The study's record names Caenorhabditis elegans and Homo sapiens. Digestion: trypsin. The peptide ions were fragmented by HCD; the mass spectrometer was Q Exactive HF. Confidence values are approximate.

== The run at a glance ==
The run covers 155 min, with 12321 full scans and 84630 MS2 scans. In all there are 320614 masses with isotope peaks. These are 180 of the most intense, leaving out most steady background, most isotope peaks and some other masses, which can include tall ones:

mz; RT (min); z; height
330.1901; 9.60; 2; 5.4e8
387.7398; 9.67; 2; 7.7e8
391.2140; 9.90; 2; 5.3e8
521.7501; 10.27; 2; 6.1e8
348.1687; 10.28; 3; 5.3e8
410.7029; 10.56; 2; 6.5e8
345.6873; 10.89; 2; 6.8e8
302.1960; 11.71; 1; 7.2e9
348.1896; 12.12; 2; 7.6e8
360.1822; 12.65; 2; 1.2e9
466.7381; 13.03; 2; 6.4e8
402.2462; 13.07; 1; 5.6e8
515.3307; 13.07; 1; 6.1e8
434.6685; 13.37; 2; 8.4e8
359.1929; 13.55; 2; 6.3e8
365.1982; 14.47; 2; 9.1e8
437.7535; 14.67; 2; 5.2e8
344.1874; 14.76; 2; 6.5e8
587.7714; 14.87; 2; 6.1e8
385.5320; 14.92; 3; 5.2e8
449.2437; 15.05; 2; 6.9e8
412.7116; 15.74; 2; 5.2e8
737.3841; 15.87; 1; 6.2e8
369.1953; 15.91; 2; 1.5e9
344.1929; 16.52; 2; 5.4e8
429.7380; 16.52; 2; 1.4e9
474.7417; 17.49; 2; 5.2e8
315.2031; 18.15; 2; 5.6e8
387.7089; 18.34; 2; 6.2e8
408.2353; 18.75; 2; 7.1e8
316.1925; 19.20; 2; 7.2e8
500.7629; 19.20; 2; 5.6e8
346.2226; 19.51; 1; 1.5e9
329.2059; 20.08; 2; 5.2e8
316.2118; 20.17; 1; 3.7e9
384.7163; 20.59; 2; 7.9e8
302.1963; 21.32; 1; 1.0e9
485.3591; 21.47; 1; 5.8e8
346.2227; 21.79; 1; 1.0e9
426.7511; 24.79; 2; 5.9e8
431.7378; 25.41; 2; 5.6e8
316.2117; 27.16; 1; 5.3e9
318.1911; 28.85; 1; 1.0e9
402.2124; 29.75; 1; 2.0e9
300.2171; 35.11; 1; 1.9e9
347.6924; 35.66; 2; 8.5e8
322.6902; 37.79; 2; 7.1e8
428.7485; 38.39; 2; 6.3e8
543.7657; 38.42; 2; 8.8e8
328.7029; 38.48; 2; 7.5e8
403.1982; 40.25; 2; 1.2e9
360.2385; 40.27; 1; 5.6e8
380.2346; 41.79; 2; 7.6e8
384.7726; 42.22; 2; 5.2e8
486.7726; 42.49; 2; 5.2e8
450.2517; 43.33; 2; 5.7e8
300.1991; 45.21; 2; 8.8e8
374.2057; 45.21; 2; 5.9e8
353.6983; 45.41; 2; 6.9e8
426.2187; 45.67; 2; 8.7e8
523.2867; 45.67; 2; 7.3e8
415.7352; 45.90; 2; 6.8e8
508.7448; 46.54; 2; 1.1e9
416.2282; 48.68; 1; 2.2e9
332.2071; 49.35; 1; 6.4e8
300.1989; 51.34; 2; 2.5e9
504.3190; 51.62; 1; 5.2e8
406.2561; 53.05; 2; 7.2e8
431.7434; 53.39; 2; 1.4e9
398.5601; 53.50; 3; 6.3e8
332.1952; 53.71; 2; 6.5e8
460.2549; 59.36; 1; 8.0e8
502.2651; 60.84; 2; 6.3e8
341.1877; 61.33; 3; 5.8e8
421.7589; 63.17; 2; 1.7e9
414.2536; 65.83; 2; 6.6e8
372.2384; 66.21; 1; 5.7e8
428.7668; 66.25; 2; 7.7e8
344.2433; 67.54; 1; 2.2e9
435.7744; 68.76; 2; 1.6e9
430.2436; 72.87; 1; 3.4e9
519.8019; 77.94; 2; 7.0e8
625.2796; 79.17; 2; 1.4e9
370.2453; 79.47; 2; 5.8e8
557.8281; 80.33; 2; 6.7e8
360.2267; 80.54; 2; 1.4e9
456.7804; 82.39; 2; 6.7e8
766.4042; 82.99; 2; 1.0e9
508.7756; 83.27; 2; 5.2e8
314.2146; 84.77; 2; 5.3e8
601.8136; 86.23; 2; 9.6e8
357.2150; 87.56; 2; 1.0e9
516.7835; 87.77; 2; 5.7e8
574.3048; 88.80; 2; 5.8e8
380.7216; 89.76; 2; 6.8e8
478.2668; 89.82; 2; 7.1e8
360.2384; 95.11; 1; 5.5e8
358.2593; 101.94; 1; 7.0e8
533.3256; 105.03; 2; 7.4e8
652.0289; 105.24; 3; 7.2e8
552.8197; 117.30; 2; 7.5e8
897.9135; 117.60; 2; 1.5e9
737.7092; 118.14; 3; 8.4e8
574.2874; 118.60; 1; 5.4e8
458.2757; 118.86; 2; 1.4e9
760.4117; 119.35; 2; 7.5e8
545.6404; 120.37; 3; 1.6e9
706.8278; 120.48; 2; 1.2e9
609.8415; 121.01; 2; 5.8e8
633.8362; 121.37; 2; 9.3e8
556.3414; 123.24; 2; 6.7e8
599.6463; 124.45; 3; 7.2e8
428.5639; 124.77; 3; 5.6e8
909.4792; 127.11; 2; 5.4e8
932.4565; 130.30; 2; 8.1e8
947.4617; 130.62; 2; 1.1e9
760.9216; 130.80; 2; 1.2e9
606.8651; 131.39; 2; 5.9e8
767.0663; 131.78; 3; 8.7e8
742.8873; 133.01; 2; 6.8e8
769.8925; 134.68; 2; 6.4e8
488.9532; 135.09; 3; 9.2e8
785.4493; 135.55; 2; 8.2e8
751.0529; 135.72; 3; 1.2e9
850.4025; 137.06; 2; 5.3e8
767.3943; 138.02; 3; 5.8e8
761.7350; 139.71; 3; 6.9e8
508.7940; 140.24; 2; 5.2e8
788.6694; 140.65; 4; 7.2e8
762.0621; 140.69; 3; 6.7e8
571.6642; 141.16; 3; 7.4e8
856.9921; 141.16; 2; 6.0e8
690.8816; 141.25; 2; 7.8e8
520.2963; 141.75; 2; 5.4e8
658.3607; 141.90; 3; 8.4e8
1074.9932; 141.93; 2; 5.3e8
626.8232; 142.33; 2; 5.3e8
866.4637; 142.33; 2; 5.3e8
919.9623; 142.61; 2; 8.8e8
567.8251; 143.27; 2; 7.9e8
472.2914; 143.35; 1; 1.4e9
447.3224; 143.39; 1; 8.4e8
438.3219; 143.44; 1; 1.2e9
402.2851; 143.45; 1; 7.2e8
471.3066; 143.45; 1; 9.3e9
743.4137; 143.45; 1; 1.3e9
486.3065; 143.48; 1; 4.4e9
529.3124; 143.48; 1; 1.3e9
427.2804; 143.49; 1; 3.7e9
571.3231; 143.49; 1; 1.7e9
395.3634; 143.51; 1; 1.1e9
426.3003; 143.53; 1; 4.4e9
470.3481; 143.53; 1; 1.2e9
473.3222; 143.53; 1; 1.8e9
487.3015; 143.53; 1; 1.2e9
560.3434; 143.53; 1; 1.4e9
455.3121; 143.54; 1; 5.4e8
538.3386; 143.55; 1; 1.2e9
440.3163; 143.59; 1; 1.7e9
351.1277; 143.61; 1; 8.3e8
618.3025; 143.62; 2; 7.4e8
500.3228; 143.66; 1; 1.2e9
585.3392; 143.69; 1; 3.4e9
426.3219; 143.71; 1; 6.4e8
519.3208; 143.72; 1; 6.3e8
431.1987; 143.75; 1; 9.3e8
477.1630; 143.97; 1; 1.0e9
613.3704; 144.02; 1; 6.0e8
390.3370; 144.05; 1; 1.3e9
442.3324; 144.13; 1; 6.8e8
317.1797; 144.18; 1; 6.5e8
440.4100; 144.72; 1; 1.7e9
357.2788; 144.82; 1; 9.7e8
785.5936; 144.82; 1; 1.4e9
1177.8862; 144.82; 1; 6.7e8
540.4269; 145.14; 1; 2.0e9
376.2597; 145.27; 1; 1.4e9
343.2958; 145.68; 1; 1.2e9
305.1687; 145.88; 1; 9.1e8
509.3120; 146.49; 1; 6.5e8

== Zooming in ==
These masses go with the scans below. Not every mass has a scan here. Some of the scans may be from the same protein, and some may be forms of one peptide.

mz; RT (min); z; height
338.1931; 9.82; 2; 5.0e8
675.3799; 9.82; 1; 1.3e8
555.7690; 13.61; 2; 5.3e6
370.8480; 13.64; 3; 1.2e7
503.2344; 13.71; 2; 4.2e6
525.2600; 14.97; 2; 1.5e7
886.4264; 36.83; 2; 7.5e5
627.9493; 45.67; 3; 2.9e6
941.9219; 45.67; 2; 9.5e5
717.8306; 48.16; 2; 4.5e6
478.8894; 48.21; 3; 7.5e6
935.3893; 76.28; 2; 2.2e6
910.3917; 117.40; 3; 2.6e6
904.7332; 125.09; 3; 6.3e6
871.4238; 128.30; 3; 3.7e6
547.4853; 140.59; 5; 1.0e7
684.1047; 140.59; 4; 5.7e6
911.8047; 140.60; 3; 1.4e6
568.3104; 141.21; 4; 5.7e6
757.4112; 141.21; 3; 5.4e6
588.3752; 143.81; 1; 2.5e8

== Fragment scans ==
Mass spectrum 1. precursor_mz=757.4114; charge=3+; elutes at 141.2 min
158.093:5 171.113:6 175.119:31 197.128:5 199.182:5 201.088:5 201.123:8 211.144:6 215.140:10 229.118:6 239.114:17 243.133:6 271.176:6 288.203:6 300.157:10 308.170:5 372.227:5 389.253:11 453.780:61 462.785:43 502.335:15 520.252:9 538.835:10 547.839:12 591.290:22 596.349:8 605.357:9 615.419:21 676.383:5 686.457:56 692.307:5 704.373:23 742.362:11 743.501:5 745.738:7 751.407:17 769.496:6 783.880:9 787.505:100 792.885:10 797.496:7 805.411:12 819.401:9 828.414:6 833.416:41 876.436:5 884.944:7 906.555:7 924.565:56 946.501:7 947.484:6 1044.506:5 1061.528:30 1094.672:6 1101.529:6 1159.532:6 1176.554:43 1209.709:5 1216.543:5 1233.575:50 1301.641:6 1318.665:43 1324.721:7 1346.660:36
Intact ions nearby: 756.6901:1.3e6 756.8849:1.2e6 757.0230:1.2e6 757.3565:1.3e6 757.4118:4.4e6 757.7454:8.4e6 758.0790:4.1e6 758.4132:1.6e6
Proposed peptide: RFSEALELDDGIHTALLTLR, probability 0.99
Source protein: Proteasome subunit alpha type-2 (pas-2, Q27488)
Ion assignments:
y1-NH3+: 158.093
internal GI: 171.113
y1+: 175.119
internal LT-H2O: 197.128
internal EA: 201.088
internal LD-CO: 201.123
internal LT: 215.140
internal LD: 229.118
internal HT: 239.114
internal LE: 243.133
y2-NH3+: 271.176
y2+: 288.203
internal GIH: 308.170
y3-NH3+: 372.227
y3+: 389.253
y8-H2O++: 453.780
y8++: 462.785
y4+: 502.335
b4+: 520.252
y10-H2O++: 538.835
y10++: 547.839
b5+: 591.290
y11-H2O++: 596.349
y11++: 605.357
y5+: 615.419
a6+: 676.383
y6+: 686.457
b6+: 704.373
b13++: 742.362
p-H2O+++: 751.407
y7-H2O+: 769.496
b14-H2O++: 783.880
y7+: 787.505
b14++: 792.885
b15-H2O++: 819.401
b15++: 828.414
b7+: 833.416
b16-NH3++: 876.436
b16++: 884.944
y8-H2O+: 906.555
y8+: 924.565
b8+: 946.501
b9-NH3+: 1044.506
b9+: 1061.528
y10+: 1094.672
b10-NH3+: 1159.532
b10+: 1176.554
b11-NH3+: 1216.543
b11+: 1233.575
a12+: 1318.665
y12+: 1324.721
b12+: 1346.660

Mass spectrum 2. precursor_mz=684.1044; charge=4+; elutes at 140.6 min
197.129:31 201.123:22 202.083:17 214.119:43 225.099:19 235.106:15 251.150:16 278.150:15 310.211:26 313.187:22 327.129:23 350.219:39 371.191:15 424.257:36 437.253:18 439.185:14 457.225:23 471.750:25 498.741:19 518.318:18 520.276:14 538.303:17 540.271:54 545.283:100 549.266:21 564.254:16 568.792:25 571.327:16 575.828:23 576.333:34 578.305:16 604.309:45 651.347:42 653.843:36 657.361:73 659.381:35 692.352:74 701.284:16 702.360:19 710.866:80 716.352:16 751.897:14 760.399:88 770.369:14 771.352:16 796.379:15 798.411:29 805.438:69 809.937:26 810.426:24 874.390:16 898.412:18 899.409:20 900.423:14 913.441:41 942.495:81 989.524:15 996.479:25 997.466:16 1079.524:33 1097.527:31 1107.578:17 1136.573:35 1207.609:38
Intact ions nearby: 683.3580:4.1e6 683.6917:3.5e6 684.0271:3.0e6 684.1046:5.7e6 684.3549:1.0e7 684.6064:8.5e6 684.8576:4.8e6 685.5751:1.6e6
Proposed peptide: IVHSVDFDTTVVNVAGHHLFPSWR, probability 0.99
Source protein: Fibronectin type-III domain-containing protein (cle-1, G5EGA4)
Ion assignments:
internal TV: 201.123
internal VN: 214.119
internal HS: 225.099
internal HL: 251.150
internal VVN: 313.187
b3+: 350.219
b4+: 437.253
b8++: 457.225
y7++: 471.750
b9-H2O++: 498.741
y4+: 545.283
b10-H2O++: 549.266
y9++: 568.792
y10++: 604.309
b6+: 651.347
y11++: 653.843
y5+: 692.352
y12++: 710.866
y13++: 760.399
b7+: 798.411
y6+: 805.438
y14++: 809.937
b8+: 913.441
y7+: 942.495
b9-H2O+: 996.479
b10-H2O+: 1097.527
y9+: 1136.573
y10+: 1207.609

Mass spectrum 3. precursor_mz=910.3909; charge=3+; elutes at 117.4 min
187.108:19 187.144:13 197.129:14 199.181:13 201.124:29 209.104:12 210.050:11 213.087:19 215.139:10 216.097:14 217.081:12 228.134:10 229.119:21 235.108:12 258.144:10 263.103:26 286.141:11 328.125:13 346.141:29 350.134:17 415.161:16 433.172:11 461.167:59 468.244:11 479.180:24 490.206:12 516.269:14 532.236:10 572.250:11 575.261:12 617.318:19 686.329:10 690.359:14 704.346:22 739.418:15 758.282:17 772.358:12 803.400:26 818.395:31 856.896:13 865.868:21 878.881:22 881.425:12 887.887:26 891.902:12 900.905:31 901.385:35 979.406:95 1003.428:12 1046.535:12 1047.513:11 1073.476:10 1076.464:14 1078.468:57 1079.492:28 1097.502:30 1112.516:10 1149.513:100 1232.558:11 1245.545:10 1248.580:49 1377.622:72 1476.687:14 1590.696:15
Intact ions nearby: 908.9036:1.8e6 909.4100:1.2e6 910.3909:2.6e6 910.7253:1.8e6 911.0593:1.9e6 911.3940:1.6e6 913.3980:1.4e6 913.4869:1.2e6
Proposed peptide: ESFDVGM(+15.99)NENNVEVAVC(+57.02)N(+0.98)STGFHR, probability 0.99
Source protein: Proteasome subunit alpha type-2 (pas-2, Q27488)
Ion assignments:
internal VE-CO: 201.124
b2+: 217.081
internal VE: 229.119
internal SF: 235.108
internal FD: 263.103
b3-H2O+: 346.141
internal SFD: 350.134
b4-H2O+: 461.167
b4+: 479.180
y8++: 490.206
y4+: 516.269
y10++: 575.261
y5+: 617.318
y6-H2O+: 686.329
y6+: 704.346
y8+: 979.406
y19++: 1076.464
y9+: 1078.468
y10+: 1149.513
y11+: 1248.580
y12+: 1377.622
y13+: 1476.687

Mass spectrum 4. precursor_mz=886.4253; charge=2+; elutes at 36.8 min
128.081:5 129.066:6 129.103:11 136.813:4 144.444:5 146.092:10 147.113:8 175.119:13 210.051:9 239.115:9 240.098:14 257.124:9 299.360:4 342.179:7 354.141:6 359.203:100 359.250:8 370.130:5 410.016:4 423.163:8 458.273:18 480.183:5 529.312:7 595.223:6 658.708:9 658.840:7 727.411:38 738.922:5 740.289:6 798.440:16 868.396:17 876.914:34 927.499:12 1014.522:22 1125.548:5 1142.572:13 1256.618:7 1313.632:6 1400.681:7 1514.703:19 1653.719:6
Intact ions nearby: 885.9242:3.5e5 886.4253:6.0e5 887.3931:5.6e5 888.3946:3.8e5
Proposed peptide: QQNSGNQSEAPTAVPSR picked at isotope +1, probability 0.99
Source protein: START domain-containing protein (tag-340, Q19819)
Ion assignments:
y1+: 175.119
b2-H2O+: 239.115
b2-NH3+: 240.098
b2+: 257.124
y3-NH3+: 342.179
b3-NH3+: 354.141
y3+: 359.203
y4+: 458.273
y5+: 529.312
y7+: 727.411
b7-NH3+: 740.289
y8+: 798.440
p-H2O++: 876.914
y9+: 927.499
y10+: 1014.522
y11-NH3+: 1125.548
y11+: 1142.572
y12+: 1256.618
y13+: 1313.632
y14+: 1400.681
y15+: 1514.703

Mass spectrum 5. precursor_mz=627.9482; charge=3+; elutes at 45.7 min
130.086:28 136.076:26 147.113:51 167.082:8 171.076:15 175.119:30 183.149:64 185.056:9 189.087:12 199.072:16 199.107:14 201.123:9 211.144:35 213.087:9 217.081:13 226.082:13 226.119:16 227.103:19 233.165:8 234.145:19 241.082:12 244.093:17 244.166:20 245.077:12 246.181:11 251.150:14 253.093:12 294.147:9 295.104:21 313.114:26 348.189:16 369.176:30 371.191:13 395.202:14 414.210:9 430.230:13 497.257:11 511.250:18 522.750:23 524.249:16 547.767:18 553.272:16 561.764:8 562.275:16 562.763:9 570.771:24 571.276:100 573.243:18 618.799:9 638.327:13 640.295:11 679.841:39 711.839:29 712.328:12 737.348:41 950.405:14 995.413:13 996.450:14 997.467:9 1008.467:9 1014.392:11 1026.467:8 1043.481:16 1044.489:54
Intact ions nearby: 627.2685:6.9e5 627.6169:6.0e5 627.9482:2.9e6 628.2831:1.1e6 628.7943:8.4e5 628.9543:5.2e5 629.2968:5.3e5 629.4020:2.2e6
Proposed peptide: ESNEPM(+15.99)RGDLPEYNSK, probability 0.99
Source protein: Fibronectin type-III domain-containing protein (cle-1, G5EGA4)
Ion assignments:
y1-NH3+: 130.086
imm Y: 136.076
y1+: 147.113
a2+: 189.087
b2-H2O+: 199.072
b2+: 217.081
y2+: 234.145
b3-H2O+: 313.114
y3+: 348.189
y6++: 369.176
y4+: 511.250
b10++: 573.243
y5+: 640.295
y12-CH4SO++: 679.841
y12++: 711.839
y6+: 737.348
b9-H2O+: 1014.392

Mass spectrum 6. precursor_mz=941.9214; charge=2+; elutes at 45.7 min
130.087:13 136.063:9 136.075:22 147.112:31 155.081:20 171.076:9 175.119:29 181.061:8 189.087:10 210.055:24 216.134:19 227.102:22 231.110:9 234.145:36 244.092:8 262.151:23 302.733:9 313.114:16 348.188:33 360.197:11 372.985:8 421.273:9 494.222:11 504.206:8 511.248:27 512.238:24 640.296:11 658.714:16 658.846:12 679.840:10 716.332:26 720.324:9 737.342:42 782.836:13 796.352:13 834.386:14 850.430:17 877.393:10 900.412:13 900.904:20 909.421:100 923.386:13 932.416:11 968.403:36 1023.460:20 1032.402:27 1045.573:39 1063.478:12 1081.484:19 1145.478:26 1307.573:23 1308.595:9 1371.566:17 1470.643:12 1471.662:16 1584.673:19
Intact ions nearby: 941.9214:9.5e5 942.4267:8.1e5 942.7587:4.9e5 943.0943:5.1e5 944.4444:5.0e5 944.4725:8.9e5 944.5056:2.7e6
Proposed peptide: ESNEPM(+15.99)RGDLPEYNSK picked at isotope +1, probability 0.85
Source protein: Fibronectin type-III domain-containing protein (cle-1, G5EGA4)
Ion assignments:
y1-NH3+: 130.087
imm Y: 136.075
y1+: 147.112
a2+: 189.087
y2-H2O+: 216.134
y2+: 234.145
b3-H2O+: 313.114
y3+: 348.188
y4-NH3+: 494.222
internal PEYN: 504.206
y4+: 511.248
y5+: 640.296
y6-NH3+: 720.324
y6+: 737.342
b7-CH4SO+: 796.352
y7+: 850.430
p-CH4SO++: 909.421
p-H2O++: 932.416
b9-CH4SO+: 968.403
b9+: 1032.402
b10-CH4SO+: 1081.484
b10+: 1145.478
y11-NH3+: 1308.595
b12+: 1371.566
b13-CH4SO+: 1470.643

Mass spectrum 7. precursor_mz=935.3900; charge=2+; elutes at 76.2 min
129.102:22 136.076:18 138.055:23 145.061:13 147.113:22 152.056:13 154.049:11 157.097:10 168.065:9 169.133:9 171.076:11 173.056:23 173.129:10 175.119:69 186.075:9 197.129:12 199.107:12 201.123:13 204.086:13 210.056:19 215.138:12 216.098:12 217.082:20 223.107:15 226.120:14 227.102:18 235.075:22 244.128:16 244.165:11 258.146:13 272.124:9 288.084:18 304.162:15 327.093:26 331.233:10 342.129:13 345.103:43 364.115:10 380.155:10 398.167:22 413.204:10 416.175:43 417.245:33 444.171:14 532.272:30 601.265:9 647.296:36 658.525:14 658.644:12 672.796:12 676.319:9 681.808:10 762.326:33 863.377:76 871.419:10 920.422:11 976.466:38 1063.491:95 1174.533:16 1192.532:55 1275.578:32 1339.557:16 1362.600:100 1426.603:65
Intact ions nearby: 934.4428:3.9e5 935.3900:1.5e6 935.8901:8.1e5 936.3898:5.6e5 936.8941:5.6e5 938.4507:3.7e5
Proposed peptide: GDDGVSM(+15.99)ESLTDDDIER, probability 0.99
Source protein: Fibronectin type-III domain-containing protein (cle-1, G5EGA4)
Ion assignments:
internal GV-CO: 129.102
a2+: 145.061
internal GV: 157.097
b2+: 173.056
internal SL-CO: 173.129
y1+: 175.119
internal LT-H2O: 197.129
internal SL: 201.123
internal LT: 215.138
internal ES: 217.082
internal GVS-H2O: 226.120
internal SM(+15.99): 235.075
internal GVS: 244.128
internal DGV: 272.124
b3+: 288.084
y2+: 304.162
b4-H2O+: 327.093
b4+: 345.103
internal SM(+15.99)E: 364.115
a5+: 416.175
y3+: 417.245
b5+: 444.171
y4+: 532.272
y5+: 647.296
y6+: 762.326
y7+: 863.377
y8+: 976.466
y9+: 1063.491
y10-H2O+: 1174.533
y10+: 1192.532
y11+: 1339.557
y12-CH4SO+: 1362.600
y12+: 1426.603

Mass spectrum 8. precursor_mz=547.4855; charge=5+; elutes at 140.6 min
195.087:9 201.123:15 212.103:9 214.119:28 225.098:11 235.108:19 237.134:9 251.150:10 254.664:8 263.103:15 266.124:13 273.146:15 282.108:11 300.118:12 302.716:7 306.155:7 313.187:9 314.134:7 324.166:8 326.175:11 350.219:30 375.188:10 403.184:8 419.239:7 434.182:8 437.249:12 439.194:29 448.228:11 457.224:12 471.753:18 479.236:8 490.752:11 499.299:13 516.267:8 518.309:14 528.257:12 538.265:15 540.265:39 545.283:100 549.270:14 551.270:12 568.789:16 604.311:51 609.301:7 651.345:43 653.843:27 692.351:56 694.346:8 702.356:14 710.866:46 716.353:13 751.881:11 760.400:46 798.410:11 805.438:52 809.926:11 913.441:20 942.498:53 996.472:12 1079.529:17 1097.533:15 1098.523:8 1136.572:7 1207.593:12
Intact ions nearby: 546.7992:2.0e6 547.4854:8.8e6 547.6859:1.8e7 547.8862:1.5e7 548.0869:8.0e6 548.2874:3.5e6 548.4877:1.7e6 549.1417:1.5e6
Same neutral mass as scan 2, in a different charge state and at about the same time. Shared peaks include scan 2's y9+, y9++, y10+, y10++, y11++, y12++, y13++ and y14++.
Proposed peptide: IVHSVDFDTTVVNVAGHHLFPSWR, probability 0.99
Source protein: Fibronectin type-III domain-containing protein (cle-1, G5EGA4)
Ion assignments:
internal GH: 195.087
internal TV: 201.123
internal VN: 214.119
internal HS: 225.098
internal DF-CO: 235.108
internal VH: 237.134
internal HL: 251.150
internal DF: 263.103
internal AGH: 266.124
y4++: 273.146
internal VHS-H2O: 306.155
internal VVN: 313.187
internal VHS: 324.166
b6++: 326.175
b3+: 350.219
internal AGHH: 403.184
b4-H2O+: 419.239
b4+: 437.249
internal HSVD: 439.194
y3+: 448.228
b8++: 457.224
y7++: 471.753
b5-H2O+: 518.309
y4-NH3+: 528.257
y4+: 545.283
b10-H2O++: 549.270
y9++: 568.789
y10++: 604.311
b6+: 651.345
y11++: 653.843
y5+: 692.351
y12-NH3++: 702.356
y12++: 710.866
y13-NH3++: 751.881
y13++: 760.400
b7+: 798.410
y6+: 805.438
y14++: 809.926
b8+: 913.441
y7+: 942.498
b9-H2O+: 996.472
b10-H2O+: 1097.533
y9+: 1136.572
y10+: 1207.593

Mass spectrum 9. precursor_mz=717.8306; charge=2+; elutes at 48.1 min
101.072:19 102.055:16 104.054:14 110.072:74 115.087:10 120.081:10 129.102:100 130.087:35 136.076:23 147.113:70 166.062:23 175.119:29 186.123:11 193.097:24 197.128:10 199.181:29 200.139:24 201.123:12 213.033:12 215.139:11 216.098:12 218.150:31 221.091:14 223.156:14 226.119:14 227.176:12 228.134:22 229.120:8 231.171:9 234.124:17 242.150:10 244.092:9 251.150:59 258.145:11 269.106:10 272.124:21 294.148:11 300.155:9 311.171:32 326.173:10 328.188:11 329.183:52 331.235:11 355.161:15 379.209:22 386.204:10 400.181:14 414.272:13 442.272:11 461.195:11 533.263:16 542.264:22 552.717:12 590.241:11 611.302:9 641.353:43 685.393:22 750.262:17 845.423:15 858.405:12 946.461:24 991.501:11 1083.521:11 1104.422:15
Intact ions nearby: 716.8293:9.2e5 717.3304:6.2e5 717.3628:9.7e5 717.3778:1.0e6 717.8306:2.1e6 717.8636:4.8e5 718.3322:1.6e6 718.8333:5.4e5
Proposed peptide: GYMHTC(+57.02)PQELAK, probability 0.99
Source protein: Mitochondrial cytochrome c oxidase subunit VIc/VIIs domain-containing protein (cox-6c, O76367)
Ion assignments:
imm Q: 101.072
imm E: 102.055
imm M: 104.054
imm H: 110.072
y1-H2O+: 129.102
y1-NH3+: 130.087
imm Y: 136.076
y1+: 147.113
a2+: 193.097
y2-H2O+: 200.139
y2-NH3+: 201.123
y2+: 218.150
b2+: 221.091
y3+: 331.235
internal PQE: 355.161
y4-H2O+: 442.272
y9-H2O++: 533.263
y9++: 542.264
b9++: 552.717
b5+: 590.241
y6+: 685.393
b6+: 750.262
y7+: 845.423
y8+: 946.461
y9+: 1083.521
b9+: 1104.422

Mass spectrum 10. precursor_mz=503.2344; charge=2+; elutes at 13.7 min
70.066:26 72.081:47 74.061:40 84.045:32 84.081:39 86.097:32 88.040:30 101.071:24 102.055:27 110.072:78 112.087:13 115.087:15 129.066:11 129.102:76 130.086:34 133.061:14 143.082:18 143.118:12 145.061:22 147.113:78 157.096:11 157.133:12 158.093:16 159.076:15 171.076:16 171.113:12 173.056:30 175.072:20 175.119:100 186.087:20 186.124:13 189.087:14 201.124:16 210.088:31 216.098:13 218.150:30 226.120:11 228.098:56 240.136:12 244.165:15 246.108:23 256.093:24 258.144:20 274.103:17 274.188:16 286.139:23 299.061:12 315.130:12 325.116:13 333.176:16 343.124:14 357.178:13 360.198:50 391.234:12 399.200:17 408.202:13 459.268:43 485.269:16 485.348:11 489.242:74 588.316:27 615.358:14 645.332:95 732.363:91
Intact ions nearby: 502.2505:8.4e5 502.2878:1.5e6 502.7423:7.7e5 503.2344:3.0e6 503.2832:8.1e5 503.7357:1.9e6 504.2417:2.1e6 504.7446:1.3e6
Proposed peptide: DGTSGVEGQR, probability 0.99
Source protein: Fibronectin type-III domain-containing protein (cle-1, G5EGA4)
Ion assignments:
imm V: 72.081
imm T: 74.061
imm E-H2O: 84.045
a1+: 88.040
imm Q: 101.071
imm E: 102.055
imm R-NH3: 112.087
a2+: 145.061
y1-NH3+: 158.093
b2+: 173.056
y1+: 175.119
a3+: 246.108
b3-H2O+: 256.093
b3+: 274.103
internal GVE: 286.139
internal EGQ: 315.130
b4-H2O+: 343.124
y3+: 360.198
y8-H2O++: 408.202
y4+: 489.242
y5+: 588.316
y6+: 645.332
y7+: 732.363

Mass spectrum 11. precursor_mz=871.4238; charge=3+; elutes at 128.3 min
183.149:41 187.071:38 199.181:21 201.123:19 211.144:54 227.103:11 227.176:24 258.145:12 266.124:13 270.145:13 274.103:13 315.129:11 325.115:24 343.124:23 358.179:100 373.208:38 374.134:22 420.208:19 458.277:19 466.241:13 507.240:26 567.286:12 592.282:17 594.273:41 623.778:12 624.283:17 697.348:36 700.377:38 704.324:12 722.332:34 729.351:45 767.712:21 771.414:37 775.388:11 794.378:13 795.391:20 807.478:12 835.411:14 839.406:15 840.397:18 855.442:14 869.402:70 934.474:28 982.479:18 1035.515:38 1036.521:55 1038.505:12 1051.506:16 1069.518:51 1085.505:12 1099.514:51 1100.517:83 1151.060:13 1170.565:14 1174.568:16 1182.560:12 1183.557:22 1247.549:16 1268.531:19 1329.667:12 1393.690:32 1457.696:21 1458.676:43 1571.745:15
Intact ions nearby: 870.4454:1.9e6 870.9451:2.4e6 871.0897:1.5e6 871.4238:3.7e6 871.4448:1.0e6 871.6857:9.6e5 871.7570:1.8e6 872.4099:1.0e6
Proposed peptide: ADSSLTSLAGHISSNTSIFQSSGSEK picked at isotope +1, probability 0.99
Source protein: Fibronectin type-III domain-containing protein (cle-1, G5EGA4)
Ion assignments:
b2+: 187.071
y2-H2O+: 258.145
internal AGH: 266.124
b3+: 274.103
b4-H2O+: 343.124
internal TSLA: 373.208
y4+: 420.208
y5+: 507.240
y6+: 594.273
y7-H2O+: 704.324
y7+: 722.332
b8+: 775.388
y8+: 869.402
y9+: 982.479
y10-H2O+: 1051.506
y10+: 1069.518
y11+: 1170.565
y14+: 1458.676
y15+: 1571.745

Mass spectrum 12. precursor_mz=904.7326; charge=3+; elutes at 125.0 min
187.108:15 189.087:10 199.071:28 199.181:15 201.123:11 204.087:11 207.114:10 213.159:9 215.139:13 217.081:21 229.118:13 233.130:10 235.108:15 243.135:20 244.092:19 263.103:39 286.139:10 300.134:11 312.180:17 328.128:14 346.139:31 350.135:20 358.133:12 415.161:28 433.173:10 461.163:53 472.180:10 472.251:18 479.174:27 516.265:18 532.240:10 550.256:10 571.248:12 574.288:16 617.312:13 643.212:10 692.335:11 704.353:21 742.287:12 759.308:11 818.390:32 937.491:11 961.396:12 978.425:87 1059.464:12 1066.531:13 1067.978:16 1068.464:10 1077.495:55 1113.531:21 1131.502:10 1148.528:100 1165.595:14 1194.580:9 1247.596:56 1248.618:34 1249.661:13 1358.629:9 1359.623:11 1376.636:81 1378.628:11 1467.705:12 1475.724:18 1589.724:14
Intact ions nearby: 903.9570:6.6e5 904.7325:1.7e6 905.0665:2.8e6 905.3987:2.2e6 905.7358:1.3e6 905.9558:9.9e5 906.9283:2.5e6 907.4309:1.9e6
Relative to scan 3, the neutral mass is about 16.97 Da lighter. The peaks in common include scan 3's b2+, b4+, y4+, y5+ and y6+. Moved by the same mass, divided by the ion's charge: scan 3's y19++ to 1067.978.
Proposed peptide: ESFDVGMNENNVEVAVC(+57.02)NSTGFHR, probability 0.99
Source protein: Proteasome subunit alpha type-2 (pas-2, Q27488)
Ion assignments:
a2+: 189.087
b2-H2O+: 199.071
internal VE-CO: 201.123
internal SF-CO: 207.114
b2+: 217.081
internal VE: 229.118
internal SF: 235.108
internal NE: 244.092
internal FD: 263.103
y2+: 312.180
b3-H2O+: 346.139
internal SFD: 350.135
internal NEN: 358.133
b4-H2O+: 461.163
internal NENN: 472.180
b4+: 479.174
y4+: 516.265
y5+: 617.312
y6+: 704.353
y7+: 818.390
y8-NH3+: 961.396
y8+: 978.425
y9-H2O+: 1059.464
y19++: 1067.978
y9+: 1077.495
y10-NH3+: 1131.502
y10+: 1148.528
y11+: 1247.596
y12-H2O+: 1358.629
y12-NH3+: 1359.623
y12+: 1376.636
y13+: 1475.724
y14+: 1589.724

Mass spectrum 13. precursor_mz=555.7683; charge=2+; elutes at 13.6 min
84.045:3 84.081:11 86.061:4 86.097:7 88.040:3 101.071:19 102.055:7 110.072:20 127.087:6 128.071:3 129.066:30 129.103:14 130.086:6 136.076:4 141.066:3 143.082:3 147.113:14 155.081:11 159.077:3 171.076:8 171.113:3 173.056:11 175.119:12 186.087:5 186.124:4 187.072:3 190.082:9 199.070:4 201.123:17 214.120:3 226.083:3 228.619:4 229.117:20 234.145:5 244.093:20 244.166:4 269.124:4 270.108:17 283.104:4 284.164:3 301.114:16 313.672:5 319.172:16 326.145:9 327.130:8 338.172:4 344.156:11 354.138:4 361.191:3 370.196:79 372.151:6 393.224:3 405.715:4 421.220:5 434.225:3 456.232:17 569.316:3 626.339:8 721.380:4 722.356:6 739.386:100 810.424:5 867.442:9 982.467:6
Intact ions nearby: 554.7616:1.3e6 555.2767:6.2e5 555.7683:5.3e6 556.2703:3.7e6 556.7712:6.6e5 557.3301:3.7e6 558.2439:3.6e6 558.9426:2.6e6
Proposed peptide: GADGAP(+15.99)GLHGSR, probability 0.90
Source protein: Fibronectin type-III domain-containing protein (cle-1, G5EGA4)
Ion assignments:
imm L/I: 86.097
imm D: 88.040
a2+: 101.071
imm H: 110.072
b2+: 129.066
internal P(+15.99)G-CO: 143.082
internal AD-CO: 159.077
internal P(+15.99)G: 171.076
internal GL: 171.113
internal DG: 173.056
y1+: 175.119
internal AD: 187.072
b3-H2O+: 226.083
b3+: 244.093
b4-H2O+: 283.104
b4+: 301.114
y6++: 313.672
y3+: 319.172
a5+: 344.156
b5-H2O+: 354.138
y7-H2O++: 361.191
y7++: 370.196
b5+: 372.151
y8++: 405.715
internal P(+15.99)GLH: 421.220
y9++: 434.225
y4+: 456.232
y5+: 569.316
y6+: 626.339
y7-H2O+: 721.380
y7-NH3+: 722.356
y7+: 739.386
y8+: 810.424
y9+: 867.442
y10+: 982.467

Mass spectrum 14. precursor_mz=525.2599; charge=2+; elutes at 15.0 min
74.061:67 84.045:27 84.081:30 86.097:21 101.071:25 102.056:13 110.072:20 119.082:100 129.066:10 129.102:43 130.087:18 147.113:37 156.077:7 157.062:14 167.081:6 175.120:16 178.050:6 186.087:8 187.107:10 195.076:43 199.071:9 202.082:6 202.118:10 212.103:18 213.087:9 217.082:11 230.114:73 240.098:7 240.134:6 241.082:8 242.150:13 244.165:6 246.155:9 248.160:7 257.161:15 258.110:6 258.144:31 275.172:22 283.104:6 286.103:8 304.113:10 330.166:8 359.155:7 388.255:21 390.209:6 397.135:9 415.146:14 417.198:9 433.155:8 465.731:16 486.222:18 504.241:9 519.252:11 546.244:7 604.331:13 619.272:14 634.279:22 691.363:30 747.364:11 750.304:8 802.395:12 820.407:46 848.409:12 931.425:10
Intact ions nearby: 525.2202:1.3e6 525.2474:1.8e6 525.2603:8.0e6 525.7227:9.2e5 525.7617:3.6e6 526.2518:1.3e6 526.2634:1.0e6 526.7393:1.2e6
Proposed peptide: TQESSELQK, probability 0.99
Source protein: Fibronectin type-III domain-containing protein (cle-1, G5EGA4)
Ion assignments:
a1+: 74.061
imm E-H2O: 84.045
imm K-NH3: 84.081
imm L/I: 86.097
imm Q: 101.071
imm E: 102.056
y1-H2O+: 129.102
y1-NH3+: 130.087
y1+: 147.113
internal ES-H2O: 199.071
a2+: 202.118
b2-H2O+: 212.103
b2-NH3+: 213.087
internal ES: 217.082
b2+: 230.114
internal QE-H2O: 240.098
internal LQ: 242.150
y2-H2O+: 257.161
internal QE: 258.110
y2-NH3+: 258.144
y2+: 275.172
internal ESS-H2O: 286.103
internal ESS: 304.113
internal SEL: 330.166
b3+: 359.155
y3+: 388.255
internal SSEL: 417.198
internal ESSE: 433.155
y8-H2O++: 465.731
y5+: 604.331
y6+: 691.363
y7-H2O+: 802.395
y7+: 820.407

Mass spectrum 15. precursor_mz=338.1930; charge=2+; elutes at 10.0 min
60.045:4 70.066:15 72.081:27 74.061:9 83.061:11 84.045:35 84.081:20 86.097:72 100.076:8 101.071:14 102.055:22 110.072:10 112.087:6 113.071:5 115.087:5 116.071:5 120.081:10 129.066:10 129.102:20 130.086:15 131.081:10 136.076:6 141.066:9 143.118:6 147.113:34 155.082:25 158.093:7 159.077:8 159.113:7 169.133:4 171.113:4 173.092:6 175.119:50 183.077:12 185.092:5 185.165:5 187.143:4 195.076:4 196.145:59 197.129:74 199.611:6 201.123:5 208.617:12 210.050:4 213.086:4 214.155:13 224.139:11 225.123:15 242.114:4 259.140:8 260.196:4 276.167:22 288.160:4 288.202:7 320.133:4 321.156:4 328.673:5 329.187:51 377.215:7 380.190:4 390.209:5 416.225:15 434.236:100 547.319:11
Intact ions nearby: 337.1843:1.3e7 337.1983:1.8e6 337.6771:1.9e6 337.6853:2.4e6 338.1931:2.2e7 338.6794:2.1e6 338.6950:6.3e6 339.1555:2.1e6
Proposed peptide: VAASATR, probability 0.98
Source protein: Mitochondrial cytochrome c oxidase subunit VIc/VIIs domain-containing protein (cox-6c, O76367)
Ion assignments:
imm S: 60.045
imm V: 72.081
imm T: 74.061
imm R-NH3: 112.087
a2+: 143.118
y1-NH3+: 158.093
b2+: 171.113
y1+: 175.119
y4-H2O++: 208.617
a3+: 214.155
b3-H2O+: 224.139
y2-NH3+: 259.140
y2+: 276.167
y4-H2O+: 416.225
y4+: 434.236

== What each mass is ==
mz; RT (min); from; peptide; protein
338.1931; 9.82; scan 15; VAASATR; cox-6c
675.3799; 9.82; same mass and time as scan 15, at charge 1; VAASATR; cox-6c
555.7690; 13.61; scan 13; GADGAP(+15.99)GLHGSR; cle-1
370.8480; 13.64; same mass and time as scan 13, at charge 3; GADGAP(+15.99)GLHGSR; cle-1
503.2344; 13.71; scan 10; DGTSGVEGQR; cle-1
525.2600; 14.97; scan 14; TQESSELQK; cle-1
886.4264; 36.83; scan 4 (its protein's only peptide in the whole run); QQNSGNQSEAPTAVPSR picked at isotope +1; tag-340 (rests on one peptide)
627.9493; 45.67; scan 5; ESNEPM(+15.99)RGDLPEYNSK; cle-1
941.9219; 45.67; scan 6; ESNEPM(+15.99)RGDLPEYNSK picked at isotope +1; cle-1
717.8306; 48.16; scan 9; GYMHTC(+57.02)PQELAK; cox-6c
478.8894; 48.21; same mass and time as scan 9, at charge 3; GYMHTC(+57.02)PQELAK; cox-6c
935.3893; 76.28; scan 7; GDDGVSM(+15.99)ESLTDDDIER; cle-1
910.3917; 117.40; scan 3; ESFDVGM(+15.99)NENNVEVAVC(+57.02)N(+0.98)STGFHR; pas-2
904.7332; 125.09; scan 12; ESFDVGMNENNVEVAVC(+57.02)NSTGFHR; pas-2
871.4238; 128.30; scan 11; ADSSLTSLAGHISSNTSIFQSSGSEK picked at isotope +1; cle-1
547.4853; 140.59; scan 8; IVHSVDFDTTVVNVAGHHLFPSWR; cle-1
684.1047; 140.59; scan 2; IVHSVDFDTTVVNVAGHHLFPSWR; cle-1
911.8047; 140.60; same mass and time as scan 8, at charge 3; IVHSVDFDTTVVNVAGHHLFPSWR; cle-1
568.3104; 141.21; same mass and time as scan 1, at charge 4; RFSEALELDDGIHTALLTLR; pas-2
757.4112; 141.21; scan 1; RFSEALELDDGIHTALLTLR; pas-2
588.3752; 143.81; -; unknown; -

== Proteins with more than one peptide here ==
- Scans 1, 3 and 12: 2 peptides of Proteasome subunit alpha type-2 (pas-2, Q27488). These scans cover residues 175-218 of its 231 residues.
- Scans 2, 5, 6, 7, 8, 10, 11, 13 and 14: 7 peptides of Fibronectin type-III domain-containing protein (cle-1, G5EGA4). These scans cover residues 625-633, 734-745, 792-801, 811-827, 838-853, 1040-1063 and 1117-1142 of its 1175 residues.
- Scans 9 and 15: 2 peptides of Mitochondrial cytochrome c oxidase subunit VIc/VIIs domain-containing protein (cox-6c, O76367). These scans cover residues 2-8 and 67-78 of its 90 residues.